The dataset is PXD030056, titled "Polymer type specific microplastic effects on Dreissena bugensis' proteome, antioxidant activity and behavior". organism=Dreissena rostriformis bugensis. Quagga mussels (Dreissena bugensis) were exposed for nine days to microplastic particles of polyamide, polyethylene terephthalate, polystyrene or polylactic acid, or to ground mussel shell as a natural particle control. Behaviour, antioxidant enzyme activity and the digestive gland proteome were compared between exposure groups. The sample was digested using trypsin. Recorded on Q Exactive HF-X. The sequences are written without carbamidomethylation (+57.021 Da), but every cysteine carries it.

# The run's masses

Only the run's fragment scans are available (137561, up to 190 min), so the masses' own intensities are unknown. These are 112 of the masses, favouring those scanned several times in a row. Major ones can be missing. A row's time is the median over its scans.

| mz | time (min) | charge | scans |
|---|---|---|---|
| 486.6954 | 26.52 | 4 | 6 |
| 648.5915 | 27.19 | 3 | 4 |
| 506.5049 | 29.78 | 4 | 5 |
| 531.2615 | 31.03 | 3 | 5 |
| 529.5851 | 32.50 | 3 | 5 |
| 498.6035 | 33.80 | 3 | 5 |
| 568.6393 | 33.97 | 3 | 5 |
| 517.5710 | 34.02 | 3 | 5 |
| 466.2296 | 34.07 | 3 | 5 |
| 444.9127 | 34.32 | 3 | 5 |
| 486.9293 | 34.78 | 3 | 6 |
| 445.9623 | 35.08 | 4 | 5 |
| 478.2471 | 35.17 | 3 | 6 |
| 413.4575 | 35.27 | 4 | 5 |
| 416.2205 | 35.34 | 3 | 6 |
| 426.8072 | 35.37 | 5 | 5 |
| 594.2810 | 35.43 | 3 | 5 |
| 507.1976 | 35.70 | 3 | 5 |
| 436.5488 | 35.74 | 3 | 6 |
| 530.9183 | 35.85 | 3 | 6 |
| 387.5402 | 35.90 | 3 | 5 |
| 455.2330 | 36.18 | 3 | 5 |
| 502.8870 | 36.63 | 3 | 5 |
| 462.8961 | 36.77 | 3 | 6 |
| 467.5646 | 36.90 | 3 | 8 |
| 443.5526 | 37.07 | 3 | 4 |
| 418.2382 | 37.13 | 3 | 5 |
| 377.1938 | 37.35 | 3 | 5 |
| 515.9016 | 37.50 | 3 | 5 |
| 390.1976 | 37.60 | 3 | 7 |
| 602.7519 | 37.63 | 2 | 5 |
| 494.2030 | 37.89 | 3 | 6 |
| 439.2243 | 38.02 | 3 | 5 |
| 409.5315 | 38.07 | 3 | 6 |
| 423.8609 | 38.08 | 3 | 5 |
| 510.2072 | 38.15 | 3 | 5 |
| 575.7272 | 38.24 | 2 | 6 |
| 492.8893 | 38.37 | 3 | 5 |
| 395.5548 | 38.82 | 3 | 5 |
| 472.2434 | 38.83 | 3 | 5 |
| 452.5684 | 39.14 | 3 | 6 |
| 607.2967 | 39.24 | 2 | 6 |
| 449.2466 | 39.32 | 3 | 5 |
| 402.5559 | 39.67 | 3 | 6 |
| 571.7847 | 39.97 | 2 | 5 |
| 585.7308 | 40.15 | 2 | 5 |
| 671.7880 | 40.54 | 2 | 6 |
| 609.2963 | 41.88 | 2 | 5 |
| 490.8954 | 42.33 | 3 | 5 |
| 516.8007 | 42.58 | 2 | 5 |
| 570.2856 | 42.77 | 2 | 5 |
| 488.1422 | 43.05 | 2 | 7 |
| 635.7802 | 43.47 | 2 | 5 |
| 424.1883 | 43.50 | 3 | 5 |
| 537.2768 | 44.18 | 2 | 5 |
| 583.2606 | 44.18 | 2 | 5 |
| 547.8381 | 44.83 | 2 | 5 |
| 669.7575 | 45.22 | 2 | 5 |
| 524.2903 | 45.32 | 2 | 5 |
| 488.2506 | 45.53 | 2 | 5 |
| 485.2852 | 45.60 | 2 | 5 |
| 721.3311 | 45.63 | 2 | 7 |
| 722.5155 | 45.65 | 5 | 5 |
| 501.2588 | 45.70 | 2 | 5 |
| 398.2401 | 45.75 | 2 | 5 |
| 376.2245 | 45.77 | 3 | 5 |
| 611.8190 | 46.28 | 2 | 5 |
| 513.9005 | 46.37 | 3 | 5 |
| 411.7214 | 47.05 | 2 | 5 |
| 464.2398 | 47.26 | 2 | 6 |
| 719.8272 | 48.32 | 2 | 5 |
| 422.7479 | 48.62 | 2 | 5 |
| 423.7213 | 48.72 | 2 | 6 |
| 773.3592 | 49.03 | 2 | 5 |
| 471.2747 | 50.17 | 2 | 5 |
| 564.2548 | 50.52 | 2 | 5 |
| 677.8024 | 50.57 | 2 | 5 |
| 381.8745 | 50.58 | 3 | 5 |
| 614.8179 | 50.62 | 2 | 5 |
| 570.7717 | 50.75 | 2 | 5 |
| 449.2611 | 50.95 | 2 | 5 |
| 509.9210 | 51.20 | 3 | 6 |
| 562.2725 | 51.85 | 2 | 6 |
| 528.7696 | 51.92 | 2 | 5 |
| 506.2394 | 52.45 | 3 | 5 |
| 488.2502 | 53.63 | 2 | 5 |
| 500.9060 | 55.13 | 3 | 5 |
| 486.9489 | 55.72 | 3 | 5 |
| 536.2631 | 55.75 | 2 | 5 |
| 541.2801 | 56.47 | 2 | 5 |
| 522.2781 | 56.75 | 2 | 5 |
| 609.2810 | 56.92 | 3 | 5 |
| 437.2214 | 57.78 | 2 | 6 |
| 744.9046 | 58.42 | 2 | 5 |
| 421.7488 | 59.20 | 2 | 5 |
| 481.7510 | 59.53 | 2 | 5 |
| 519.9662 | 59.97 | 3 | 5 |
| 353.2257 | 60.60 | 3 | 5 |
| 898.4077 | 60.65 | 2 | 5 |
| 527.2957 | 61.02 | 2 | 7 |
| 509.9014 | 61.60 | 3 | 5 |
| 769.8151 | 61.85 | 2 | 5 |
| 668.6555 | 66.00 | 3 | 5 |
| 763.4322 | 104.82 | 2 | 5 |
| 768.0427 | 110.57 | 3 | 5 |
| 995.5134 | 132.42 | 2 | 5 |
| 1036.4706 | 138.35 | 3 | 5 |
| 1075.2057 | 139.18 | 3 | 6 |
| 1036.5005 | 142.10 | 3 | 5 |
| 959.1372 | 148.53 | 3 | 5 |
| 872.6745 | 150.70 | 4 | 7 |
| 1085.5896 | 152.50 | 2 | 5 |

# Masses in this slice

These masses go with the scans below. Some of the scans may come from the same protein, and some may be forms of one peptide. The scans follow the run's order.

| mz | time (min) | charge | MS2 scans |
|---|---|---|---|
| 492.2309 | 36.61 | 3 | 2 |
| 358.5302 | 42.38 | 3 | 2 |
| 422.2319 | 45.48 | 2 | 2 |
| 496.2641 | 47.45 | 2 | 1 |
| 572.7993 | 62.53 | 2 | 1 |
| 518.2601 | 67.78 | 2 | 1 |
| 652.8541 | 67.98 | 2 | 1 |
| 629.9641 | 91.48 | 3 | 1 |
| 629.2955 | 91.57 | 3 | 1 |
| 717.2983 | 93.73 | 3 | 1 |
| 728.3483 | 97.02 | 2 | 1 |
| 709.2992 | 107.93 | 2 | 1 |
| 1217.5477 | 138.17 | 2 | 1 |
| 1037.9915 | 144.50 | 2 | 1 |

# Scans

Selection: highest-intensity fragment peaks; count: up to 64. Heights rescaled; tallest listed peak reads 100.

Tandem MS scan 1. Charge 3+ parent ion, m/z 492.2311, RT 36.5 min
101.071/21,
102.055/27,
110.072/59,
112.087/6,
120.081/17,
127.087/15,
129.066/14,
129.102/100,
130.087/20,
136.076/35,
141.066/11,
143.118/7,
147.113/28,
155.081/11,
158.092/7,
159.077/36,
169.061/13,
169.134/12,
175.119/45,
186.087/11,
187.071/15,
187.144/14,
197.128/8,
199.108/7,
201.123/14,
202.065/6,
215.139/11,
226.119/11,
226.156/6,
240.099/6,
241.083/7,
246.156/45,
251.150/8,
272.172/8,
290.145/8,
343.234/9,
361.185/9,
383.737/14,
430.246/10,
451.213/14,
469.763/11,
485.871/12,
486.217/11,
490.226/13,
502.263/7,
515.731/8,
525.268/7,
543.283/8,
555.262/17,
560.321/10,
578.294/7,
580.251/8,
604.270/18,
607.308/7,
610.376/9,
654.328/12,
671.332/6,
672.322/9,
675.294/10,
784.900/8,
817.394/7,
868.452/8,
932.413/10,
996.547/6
Peak assignments:
| m/z | ion |
|---|---|
| 101.07 | Q immonium |
| 102.06 | E immonium |
| 112.09 | R-NH3 immonium |
| 158.09 | y1-NH3 |
| 159.08 | a2 |
| 169.06 | b2-H2O |
| 175.12 | y1 |
| 187.07 | b2 |
| 246.16 | y2 |
| 361.19 | y3 |
| 490.23 | y4 |
| 525.27 | b5-H2O |
| 543.28 | b5 |
| 578.29 | y10-H2O²⁺ |
| 604.27 | y5 |
| 672.32 | b6 |
| 932.41 | y8 |
Peptide call: DADKLEQANEDAR
Confidence: 99%
From: Trafficking protein particle complex subunit 5 (DPMN_048642, A0A9D4DBZ2, Dreissena polymorpha)

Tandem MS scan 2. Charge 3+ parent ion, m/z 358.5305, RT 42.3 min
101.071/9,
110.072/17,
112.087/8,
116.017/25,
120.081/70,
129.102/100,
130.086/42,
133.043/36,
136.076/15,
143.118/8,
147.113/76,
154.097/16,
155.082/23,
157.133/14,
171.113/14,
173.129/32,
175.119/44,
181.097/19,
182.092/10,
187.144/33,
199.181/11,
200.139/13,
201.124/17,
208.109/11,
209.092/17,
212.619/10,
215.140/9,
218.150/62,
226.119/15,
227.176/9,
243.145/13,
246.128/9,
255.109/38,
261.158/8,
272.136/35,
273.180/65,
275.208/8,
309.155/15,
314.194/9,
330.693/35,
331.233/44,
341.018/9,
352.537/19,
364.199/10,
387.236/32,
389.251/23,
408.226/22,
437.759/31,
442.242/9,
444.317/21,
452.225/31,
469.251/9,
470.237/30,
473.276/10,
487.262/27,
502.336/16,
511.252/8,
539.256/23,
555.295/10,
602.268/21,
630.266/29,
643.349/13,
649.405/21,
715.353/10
Peak assignments:
| m/z | ion |
|---|---|
| 101.07 | a1 |
| 112.09 | R-NH3 immonium |
| 175.12 | y1 |
| 273.18 | y4²⁺ |
| 330.69 | y5²⁺ |
| 630.27 | b6 |
| 643.35 | y5-NH3 |
Peptide call: QEGVDTRLR
Confidence: 35%
Alternatives: DVQSAEIIAK (25%); other (40%)
From: Protein HIRA (DPMN_018278, A0A9D4S853, Dreissena polymorpha), if the peptide is right

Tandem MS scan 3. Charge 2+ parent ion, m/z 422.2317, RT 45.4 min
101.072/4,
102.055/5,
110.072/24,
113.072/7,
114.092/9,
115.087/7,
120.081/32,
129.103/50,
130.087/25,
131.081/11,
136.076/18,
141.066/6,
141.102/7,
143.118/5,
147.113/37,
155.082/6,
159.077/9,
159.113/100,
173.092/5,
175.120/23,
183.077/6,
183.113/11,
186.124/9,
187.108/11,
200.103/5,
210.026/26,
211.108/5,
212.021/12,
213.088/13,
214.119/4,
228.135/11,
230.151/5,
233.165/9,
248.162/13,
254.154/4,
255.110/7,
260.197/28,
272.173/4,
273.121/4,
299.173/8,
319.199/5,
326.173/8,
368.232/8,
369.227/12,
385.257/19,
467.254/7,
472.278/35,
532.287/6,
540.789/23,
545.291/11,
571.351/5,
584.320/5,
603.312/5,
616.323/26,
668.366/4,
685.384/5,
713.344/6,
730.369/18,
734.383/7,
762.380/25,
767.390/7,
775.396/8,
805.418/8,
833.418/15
Peak assignments:
| m/z | ion |
|---|---|
| 175.12 | y1 |
| 211.11 | b2-NH3 |
| 228.14 | b2 |
| 272.17 | y2 |
| 299.17 | b3 |
| 368.23 | y3-NH3 |
| 385.26 | y3 |
| 545.29 | y4 |
| 616.32 | y5 |
| 713.34 | y6-NH3 |
| 730.37 | y6 |
Peptide call: LNACLPR
Confidence: 90%
From: Uncharacterized protein (DPMN_183855, A0A9D4DI51, Dreissena polymorpha)

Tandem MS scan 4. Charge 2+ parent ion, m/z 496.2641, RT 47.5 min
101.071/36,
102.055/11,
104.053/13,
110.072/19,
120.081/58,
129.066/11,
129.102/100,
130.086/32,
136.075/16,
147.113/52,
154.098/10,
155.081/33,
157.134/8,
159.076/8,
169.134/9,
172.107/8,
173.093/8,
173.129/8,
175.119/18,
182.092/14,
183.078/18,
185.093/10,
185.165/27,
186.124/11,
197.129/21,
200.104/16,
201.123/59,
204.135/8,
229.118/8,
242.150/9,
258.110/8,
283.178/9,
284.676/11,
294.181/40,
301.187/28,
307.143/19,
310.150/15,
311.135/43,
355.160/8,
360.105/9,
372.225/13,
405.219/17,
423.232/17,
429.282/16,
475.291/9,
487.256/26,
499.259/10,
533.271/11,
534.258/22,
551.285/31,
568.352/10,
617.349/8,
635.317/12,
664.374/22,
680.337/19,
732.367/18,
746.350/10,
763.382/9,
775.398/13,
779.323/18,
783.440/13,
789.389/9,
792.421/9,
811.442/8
Peak assignments:
| m/z | ion |
|---|---|
| 101.07 | a1 |
| 102.06 | E immonium |
| 120.08 | F immonium |
| 129.10 | y1-H2O |
| 130.09 | y1-NH3 |
| 147.11 | y1 |
| 172.11 | a2 |
| 182.09 | b2-H2O |
| 183.08 | b2-NH3 |
| 200.10 | b2 |
| 242.15 | int. QI |
| 258.11 | int. QE |
| 294.18 | y2 |
| 310.15 | b3-H2O |
| 311.14 | b3-NH3 |
| 405.22 | y3-H2O |
| 423.23 | y3 |
| 487.26 | parent-H2O²⁺ |
| 533.27 | y4-H2O |
| 534.26 | y4-NH3 |
| 551.29 | y4 |
| 664.37 | y5 |
| 680.34 | b6-H2O |
| 775.40 | y6-NH3 |
| 792.42 | y6 |
Peptide call: QAQIQEFK
Confidence: 99%
From: EF-hand domain-containing protein (DPMN_084397, A0A9D3YE82, Dreissena polymorpha)

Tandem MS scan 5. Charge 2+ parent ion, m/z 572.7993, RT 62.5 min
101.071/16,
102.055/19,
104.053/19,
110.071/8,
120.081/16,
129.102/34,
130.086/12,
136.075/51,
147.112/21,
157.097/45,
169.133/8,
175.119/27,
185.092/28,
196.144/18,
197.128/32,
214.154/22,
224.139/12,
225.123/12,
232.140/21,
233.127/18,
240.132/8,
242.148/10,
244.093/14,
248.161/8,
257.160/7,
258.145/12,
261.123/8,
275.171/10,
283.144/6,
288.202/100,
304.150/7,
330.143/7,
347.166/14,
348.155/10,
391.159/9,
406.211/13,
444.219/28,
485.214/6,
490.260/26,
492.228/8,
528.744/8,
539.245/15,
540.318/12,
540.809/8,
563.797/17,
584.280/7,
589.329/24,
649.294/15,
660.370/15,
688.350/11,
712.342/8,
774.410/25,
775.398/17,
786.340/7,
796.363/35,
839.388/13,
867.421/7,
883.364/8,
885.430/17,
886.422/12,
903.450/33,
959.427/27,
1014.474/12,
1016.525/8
Peak assignments:
| m/z | ion |
|---|---|
| 101.07 | a1 |
| 102.06 | E immonium |
| 175.12 | y1 |
| 214.15 | a2 |
| 224.14 | b2-H2O |
| 225.12 | b2-NH3 |
| 232.14 | y2 |
| 242.15 | b2 |
| 330.14 | y3-NH3 |
| 347.17 | y3 |
| 444.22 | y4 |
| 563.80 | parent-H2O²⁺ |
| 774.41 | y7 |
| 886.42 | y8-NH3 |
| 903.45 | y8 |
| 1016.53 | y9 |
Peptide call: QIETKTPDGR
Confidence: 99%
From: Protein HIRA (DPMN_018278, A0A9D4S853, Dreissena polymorpha)

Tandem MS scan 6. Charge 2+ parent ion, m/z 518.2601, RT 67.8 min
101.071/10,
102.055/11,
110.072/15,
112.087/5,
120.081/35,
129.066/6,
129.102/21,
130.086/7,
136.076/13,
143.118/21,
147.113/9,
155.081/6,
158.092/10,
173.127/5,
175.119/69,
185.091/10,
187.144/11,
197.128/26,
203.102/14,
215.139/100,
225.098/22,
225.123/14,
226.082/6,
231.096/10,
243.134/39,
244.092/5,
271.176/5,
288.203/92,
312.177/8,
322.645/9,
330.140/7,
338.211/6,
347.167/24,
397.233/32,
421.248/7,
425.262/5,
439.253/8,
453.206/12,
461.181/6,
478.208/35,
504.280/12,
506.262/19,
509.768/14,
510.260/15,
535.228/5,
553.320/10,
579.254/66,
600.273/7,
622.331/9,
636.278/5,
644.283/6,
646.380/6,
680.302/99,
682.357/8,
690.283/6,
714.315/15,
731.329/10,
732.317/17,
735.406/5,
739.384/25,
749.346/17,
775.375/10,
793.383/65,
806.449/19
Peak assignments:
| m/z | ion |
|---|---|
| 102.06 | a1 |
| 112.09 | R-NH3 immonium |
| 158.09 | y1-NH3 |
| 175.12 | y1 |
| 185.09 | int. TT-H2O |
| 203.10 | int. TT |
| 215.14 | a2 |
| 225.12 | b2-H2O |
| 231.10 | y4-NH3²⁺ |
| 243.13 | b2 |
| 330.14 | y3-NH3 |
| 338.21 | b3-H2O |
| 347.17 | y3 |
| 439.25 | b4-H2O |
| 461.18 | y4-NH3 |
| 478.21 | y4 |
| 579.25 | y5 |
| 680.30 | y6 |
| 775.38 | y7-H2O |
| 793.38 | y7 |
Peptide call: ELLTTMGDR
Confidence: 99%
From: EF-hand domain-containing protein (DPMN_084397, A0A9D3YE82, Dreissena polymorpha)

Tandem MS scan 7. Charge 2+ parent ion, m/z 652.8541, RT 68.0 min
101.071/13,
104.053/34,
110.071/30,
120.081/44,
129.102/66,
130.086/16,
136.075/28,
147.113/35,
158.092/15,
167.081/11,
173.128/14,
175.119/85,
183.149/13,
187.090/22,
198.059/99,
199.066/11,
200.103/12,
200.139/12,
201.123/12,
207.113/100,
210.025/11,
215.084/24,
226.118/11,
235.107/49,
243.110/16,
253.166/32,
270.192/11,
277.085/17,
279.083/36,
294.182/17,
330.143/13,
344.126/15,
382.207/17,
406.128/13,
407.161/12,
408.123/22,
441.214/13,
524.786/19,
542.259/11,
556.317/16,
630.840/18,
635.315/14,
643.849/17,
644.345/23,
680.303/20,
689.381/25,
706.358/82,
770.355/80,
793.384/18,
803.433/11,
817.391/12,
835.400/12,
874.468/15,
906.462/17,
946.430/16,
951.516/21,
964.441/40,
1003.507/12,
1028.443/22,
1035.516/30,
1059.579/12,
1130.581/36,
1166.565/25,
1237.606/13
Compared with scan 6, the neutral mass is about 269.19 Da heavier. Recurring here: that scan's y1, y6 and y7.
Peak assignments:
| m/z | ion |
|---|---|
| 104.05 | M immonium |
| 158.09 | y1-NH3 |
| 175.12 | y1 |
| 253.17 | b2-NH3 |
| 270.19 | b2 |
| 330.14 | y3-NH3 |
| 382.21 | b3-NH3 |
| 643.85 | parent-H2O²⁺ |
| 644.35 | parent-NH3²⁺ |
| 680.30 | y6 |
| 793.38 | y7 |
| 906.46 | y8 |
| 1035.52 | y9 |
| 1130.58 | b10 |
Peptide call: LRELLTTMGDR
Confidence: 99%
From: EF-hand domain-containing protein (DPMN_084397, A0A9D3YE82, Dreissena polymorpha)
Apparently also in the isolation window: M[Oxidation]MEEPMTM[Oxidation]FK [z=2] - y1 147.11, b2 279.08, y2 294.18, b3 408.12, y3 441.21, y4 542.26, y6 770.36, y8 1028.44

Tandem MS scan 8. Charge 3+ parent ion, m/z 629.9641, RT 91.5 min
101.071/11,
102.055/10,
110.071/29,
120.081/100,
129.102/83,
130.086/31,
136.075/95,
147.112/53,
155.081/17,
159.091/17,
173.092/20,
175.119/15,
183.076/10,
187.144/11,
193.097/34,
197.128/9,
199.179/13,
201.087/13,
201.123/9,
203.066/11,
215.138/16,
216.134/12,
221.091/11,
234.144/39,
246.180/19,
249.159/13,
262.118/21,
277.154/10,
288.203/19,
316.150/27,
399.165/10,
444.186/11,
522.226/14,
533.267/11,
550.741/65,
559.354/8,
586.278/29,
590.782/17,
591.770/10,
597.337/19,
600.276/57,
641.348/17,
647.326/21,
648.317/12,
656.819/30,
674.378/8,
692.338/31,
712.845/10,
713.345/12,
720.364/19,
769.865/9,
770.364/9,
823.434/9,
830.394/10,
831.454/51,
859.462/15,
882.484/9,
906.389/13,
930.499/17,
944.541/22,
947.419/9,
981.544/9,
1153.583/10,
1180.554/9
Peak assignments:
| m/z | ion |
|---|---|
| 101.07 | Q immonium |
| 102.06 | a1 |
| 120.08 | F immonium |
| 129.10 | y1-H2O |
| 130.09 | y1-NH3 |
| 147.11 | y1 |
| 173.09 | a2 |
| 183.08 | b2-H2O |
| 201.09 | b2 |
| 216.13 | y2-H2O |
| 234.14 | y2 |
| 444.19 | b4-H2O |
| 533.27 | y9²⁺ |
| 586.28 | y15³⁺ |
| 590.78 | y10²⁺ |
| 647.33 | y11²⁺ |
| 712.85 | y12²⁺ |
| 713.35 | y12²⁺ M+1 |
| 769.87 | y13²⁺ |
| 770.36 | y13²⁺ M+1 |
| 1180.55 | y10 |
Peptide call: EAFNMIDQDRDGFISK isolated at M+2
Confidence: 99%
From: EF-hand domain-containing protein (DPMN_084397, A0A9D3YE82, Dreissena polymorpha)

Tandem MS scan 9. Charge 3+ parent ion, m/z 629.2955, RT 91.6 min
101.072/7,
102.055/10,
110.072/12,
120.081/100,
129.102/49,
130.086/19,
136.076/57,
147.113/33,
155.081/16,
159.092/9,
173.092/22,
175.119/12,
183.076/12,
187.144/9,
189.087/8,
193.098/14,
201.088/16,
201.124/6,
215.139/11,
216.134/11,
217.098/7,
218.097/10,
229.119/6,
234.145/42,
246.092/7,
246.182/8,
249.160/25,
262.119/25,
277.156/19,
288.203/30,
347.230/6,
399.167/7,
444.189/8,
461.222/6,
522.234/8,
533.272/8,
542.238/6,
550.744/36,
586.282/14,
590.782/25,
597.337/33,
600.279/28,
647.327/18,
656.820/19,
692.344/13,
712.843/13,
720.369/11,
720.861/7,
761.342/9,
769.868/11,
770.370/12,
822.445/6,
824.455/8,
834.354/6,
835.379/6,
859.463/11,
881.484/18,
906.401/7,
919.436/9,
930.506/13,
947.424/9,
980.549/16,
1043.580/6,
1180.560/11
Peak assignments:
| m/z | ion |
|---|---|
| 101.07 | Q immonium |
| 102.06 | a1 |
| 120.08 | F immonium |
| 129.10 | y1-H2O |
| 130.09 | y1-NH3 |
| 147.11 | y1 |
| 173.09 | a2 |
| 183.08 | b2-H2O |
| 201.09 | b2 |
| 216.13 | y2-H2O |
| 234.15 | y2 |
| 347.23 | y3 |
| 444.19 | b4-H2O |
| 533.27 | y9²⁺ |
| 586.28 | y15³⁺ |
| 590.78 | y10²⁺ |
| 647.33 | y11²⁺ |
| 712.84 | y12²⁺ |
| 769.87 | y13²⁺ |
| 770.37 | y13²⁺ M+1 |
| 822.45 | y7 |
| 1180.56 | y10 |
Peptide call: EAFNMIDQDRDGFISK
Confidence: 99%
From: EF-hand domain-containing protein (DPMN_084397, A0A9D3YE82, Dreissena polymorpha)

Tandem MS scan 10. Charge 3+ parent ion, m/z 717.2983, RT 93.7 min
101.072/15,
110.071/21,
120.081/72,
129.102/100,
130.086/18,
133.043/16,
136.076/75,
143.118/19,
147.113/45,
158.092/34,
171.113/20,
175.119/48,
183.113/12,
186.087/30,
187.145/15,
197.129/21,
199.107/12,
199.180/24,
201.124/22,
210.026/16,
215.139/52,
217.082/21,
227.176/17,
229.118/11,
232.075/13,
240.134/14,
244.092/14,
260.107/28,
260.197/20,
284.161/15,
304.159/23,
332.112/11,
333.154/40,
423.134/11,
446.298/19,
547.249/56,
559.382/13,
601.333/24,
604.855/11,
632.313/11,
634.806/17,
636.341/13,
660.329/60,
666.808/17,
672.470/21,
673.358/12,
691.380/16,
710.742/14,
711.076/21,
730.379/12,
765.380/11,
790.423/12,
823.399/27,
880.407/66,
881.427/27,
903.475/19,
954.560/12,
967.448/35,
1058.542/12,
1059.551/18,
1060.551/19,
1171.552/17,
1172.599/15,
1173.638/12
Peak assignments:
| m/z | ion |
|---|---|
| 120.08 | F immonium |
| 133.04 | C(cam) immonium |
| 136.08 | Y immonium |
| 158.09 | a2 |
| 175.12 | y1 |
| 186.09 | b2 |
| 304.16 | y2 |
| 333.15 | b3 |
| 423.13 | int. CFD |
| 547.25 | y4 |
| 660.33 | y5 |
| 823.40 | y6 |
| 880.41 | y7 |
| 967.45 | y8 |
Peptide call: NAFACFDENNSGYINEER
Confidence: 99%
From: EF-hand domain-containing protein (DPMN_084397, A0A9D3YE82, Dreissena polymorpha)

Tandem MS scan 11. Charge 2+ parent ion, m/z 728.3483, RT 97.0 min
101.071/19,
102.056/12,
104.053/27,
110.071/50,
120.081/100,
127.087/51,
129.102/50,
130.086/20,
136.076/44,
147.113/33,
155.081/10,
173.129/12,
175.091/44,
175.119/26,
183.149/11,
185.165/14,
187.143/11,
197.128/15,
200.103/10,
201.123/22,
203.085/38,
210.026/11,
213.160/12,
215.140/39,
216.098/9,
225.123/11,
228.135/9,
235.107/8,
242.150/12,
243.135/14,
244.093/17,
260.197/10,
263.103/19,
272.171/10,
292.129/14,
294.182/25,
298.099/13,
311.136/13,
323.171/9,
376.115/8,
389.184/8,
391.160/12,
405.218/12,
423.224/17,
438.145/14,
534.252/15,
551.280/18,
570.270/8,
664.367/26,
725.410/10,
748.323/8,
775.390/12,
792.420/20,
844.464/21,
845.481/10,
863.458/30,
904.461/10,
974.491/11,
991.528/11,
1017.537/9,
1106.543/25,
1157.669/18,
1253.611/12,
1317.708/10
Compared with scan 4, this peptide measures about 464.17 Da heavier. Recurring here: that scan's y1, y2, y3, y4, y5 and y6.
Peak assignments:
| m/z | ion |
|---|---|
| 101.07 | Q immonium |
| 102.06 | E immonium |
| 104.05 | M immonium |
| 120.08 | F immonium |
| 129.10 | y1-H2O |
| 130.09 | y1-NH3 |
| 147.11 | y1 |
| 175.09 | a2 |
| 200.10 | int. QA |
| 203.09 | b2 |
| 216.10 | int. DQ-CO |
| 235.11 | int. FD-CO |
| 242.15 | int. QI |
| 244.09 | int. DQ |
| 263.10 | int. FD |
| 294.18 | y2 |
| 391.16 | int. FDQ |
| 405.22 | y3-H2O |
| 423.22 | y3 |
| 534.25 | y4-NH3 |
| 551.28 | y4 |
| 664.37 | y5 |
| 775.39 | y6-NH3 |
| 792.42 | y6 |
| 863.46 | y7 |
| 974.49 | y8-NH3 |
| 991.53 | y8 |
| 1106.54 | y9 |
| 1253.61 | y10 |
Peptide call: AMFDQAQIQEFK
Confidence: 99%
From: EF-hand domain-containing protein (DPMN_084397, A0A9D3YE82, Dreissena polymorpha)

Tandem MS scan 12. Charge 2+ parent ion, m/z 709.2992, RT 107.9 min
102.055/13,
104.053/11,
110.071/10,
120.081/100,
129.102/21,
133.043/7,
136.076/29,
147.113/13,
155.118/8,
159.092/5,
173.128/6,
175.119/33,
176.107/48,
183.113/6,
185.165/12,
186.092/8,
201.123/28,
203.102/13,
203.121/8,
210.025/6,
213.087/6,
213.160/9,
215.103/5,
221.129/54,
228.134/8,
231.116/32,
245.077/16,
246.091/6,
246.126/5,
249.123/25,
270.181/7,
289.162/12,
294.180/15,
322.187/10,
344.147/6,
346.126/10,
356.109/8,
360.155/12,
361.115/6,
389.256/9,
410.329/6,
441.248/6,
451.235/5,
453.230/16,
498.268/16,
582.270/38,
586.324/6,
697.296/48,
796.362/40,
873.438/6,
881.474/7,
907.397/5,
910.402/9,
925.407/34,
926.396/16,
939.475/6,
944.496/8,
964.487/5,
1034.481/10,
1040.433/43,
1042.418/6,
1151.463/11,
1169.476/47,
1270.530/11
Peak assignments: -
Peptide call: unknown

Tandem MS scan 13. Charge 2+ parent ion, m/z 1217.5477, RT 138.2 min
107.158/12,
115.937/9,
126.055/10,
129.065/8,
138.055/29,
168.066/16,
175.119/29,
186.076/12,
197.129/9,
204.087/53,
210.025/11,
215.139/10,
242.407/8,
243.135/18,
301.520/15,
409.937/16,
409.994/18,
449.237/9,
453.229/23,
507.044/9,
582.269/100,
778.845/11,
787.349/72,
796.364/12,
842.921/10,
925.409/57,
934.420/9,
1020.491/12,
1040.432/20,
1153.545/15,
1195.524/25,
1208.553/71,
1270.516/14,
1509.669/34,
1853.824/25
Peak assignments: -
Peptide call: no confident match

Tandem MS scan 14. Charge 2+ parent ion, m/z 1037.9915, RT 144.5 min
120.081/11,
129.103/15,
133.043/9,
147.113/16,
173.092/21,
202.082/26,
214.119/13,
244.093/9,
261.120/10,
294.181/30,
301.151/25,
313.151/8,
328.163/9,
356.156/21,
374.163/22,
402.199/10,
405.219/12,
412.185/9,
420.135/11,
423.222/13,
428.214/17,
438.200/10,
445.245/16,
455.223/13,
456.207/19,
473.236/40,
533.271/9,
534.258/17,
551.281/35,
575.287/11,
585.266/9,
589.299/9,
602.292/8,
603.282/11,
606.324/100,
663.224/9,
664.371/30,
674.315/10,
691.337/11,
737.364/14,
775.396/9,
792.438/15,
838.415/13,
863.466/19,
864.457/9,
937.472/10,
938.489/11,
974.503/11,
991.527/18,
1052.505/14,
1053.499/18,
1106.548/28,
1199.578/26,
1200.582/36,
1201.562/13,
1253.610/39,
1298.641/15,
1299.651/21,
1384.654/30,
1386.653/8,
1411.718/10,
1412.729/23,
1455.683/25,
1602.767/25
Compared with scan 11, the neutral mass is about 619.29 Da heavier. Shared peaks include scan 11's y3, y4, y5, y6, y7, y8, y9 and y10.
Peak assignments:
| m/z | ion |
|---|---|
| 120.08 | F immonium |
| 129.10 | y1-H2O |
| 147.11 | y1 |
| 173.09 | b2 |
| 202.08 | int. SN |
| 214.12 | int. NV |
| 294.18 | y2 |
| 301.15 | int. SNV |
| 328.16 | int. QAQ |
| 356.16 | b4-H2O |
| 374.16 | b4 |
| 402.20 | int. TSNV |
| 405.22 | y3-H2O |
| 423.22 | y3 |
| 455.22 | b5-H2O |
| 456.21 | b5-NH3 |
| 473.24 | b5 |
| 533.27 | y4-H2O |
| 534.26 | y4-NH3 |
| 551.28 | y4 |
| 602.29 | b6-H2O |
| 603.28 | b6-NH3 |
| 664.37 | y5 |
| 674.32 | b7-NH3 |
| 691.34 | b7 |
| 775.40 | y6-NH3 |
| 792.44 | y6 |
| 863.47 | y7 |
| 974.50 | y8-NH3 |
| 991.53 | y8 |
| 1106.55 | y9 |
| 1253.61 | y10 |
| 1384.65 | y11 |
| 1455.68 | y12 |
| 1602.77 | y13 |
Peptide call: ATSNVFAMFDQAQIQEFK
Confidence: 90%
From: EF-hand domain-containing protein (DPMN_084397, A0A9D3YE82, Dreissena polymorpha)
Apparently also in the isolation window: GADCCVLVFDVTMPNTFK [z=2] - b3 244.09, y5 606.32, b6 663.22, y6 737.36, y7 838.42, y9 1052.51, y10 1199.58, y11 1298.64

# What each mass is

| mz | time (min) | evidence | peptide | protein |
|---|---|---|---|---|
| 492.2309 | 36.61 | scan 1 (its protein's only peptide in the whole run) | DADKLEQANEDAR | Trafficking protein particle complex subunit 5 (A0A9D4DBZ2) (rests on one peptide) |
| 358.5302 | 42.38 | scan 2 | QEGVDTRLR (only a guess) | Protein HIRA (A0A9D4S853), if the peptide is right |
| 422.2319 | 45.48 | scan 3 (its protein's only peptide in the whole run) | LNACLPR | Uncharacterized protein (A0A9D4DI51) (rests on one peptide) |
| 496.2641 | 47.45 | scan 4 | QAQIQEFK | EF-hand domain-containing protein (A0A9D3YE82) |
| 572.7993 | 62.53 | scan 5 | QIETKTPDGR | Protein HIRA (A0A9D4S853) |
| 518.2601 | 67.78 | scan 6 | ELLTTMGDR | EF-hand domain-containing protein (A0A9D3YE82) |
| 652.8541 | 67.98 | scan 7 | LRELLTTMGDR | EF-hand domain-containing protein (A0A9D3YE82) |
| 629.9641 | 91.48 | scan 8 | EAFNMIDQDRDGFISK isolated at M+2 | EF-hand domain-containing protein (A0A9D3YE82) |
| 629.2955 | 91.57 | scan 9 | EAFNMIDQDRDGFISK | EF-hand domain-containing protein (A0A9D3YE82) |
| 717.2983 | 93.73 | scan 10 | NAFACFDENNSGYINEER | EF-hand domain-containing protein (A0A9D3YE82) |
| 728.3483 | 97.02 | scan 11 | AMFDQAQIQEFK | EF-hand domain-containing protein (A0A9D3YE82) |
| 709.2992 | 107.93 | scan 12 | no label | - |
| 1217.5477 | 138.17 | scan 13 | no label | - |
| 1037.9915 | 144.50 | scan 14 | ATSNVFAMFDQAQIQEFK | EF-hand domain-containing protein (A0A9D3YE82) |

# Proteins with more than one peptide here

- Scans 4, 6, 7, 8, 9, 10, 11 and 14: 7 peptides of EF-hand domain-containing protein (DPMN_084397, A0A9D3YE82, Dreissena polymorpha). These scans cover residues 19-52 and 106-134 of its 172 residues.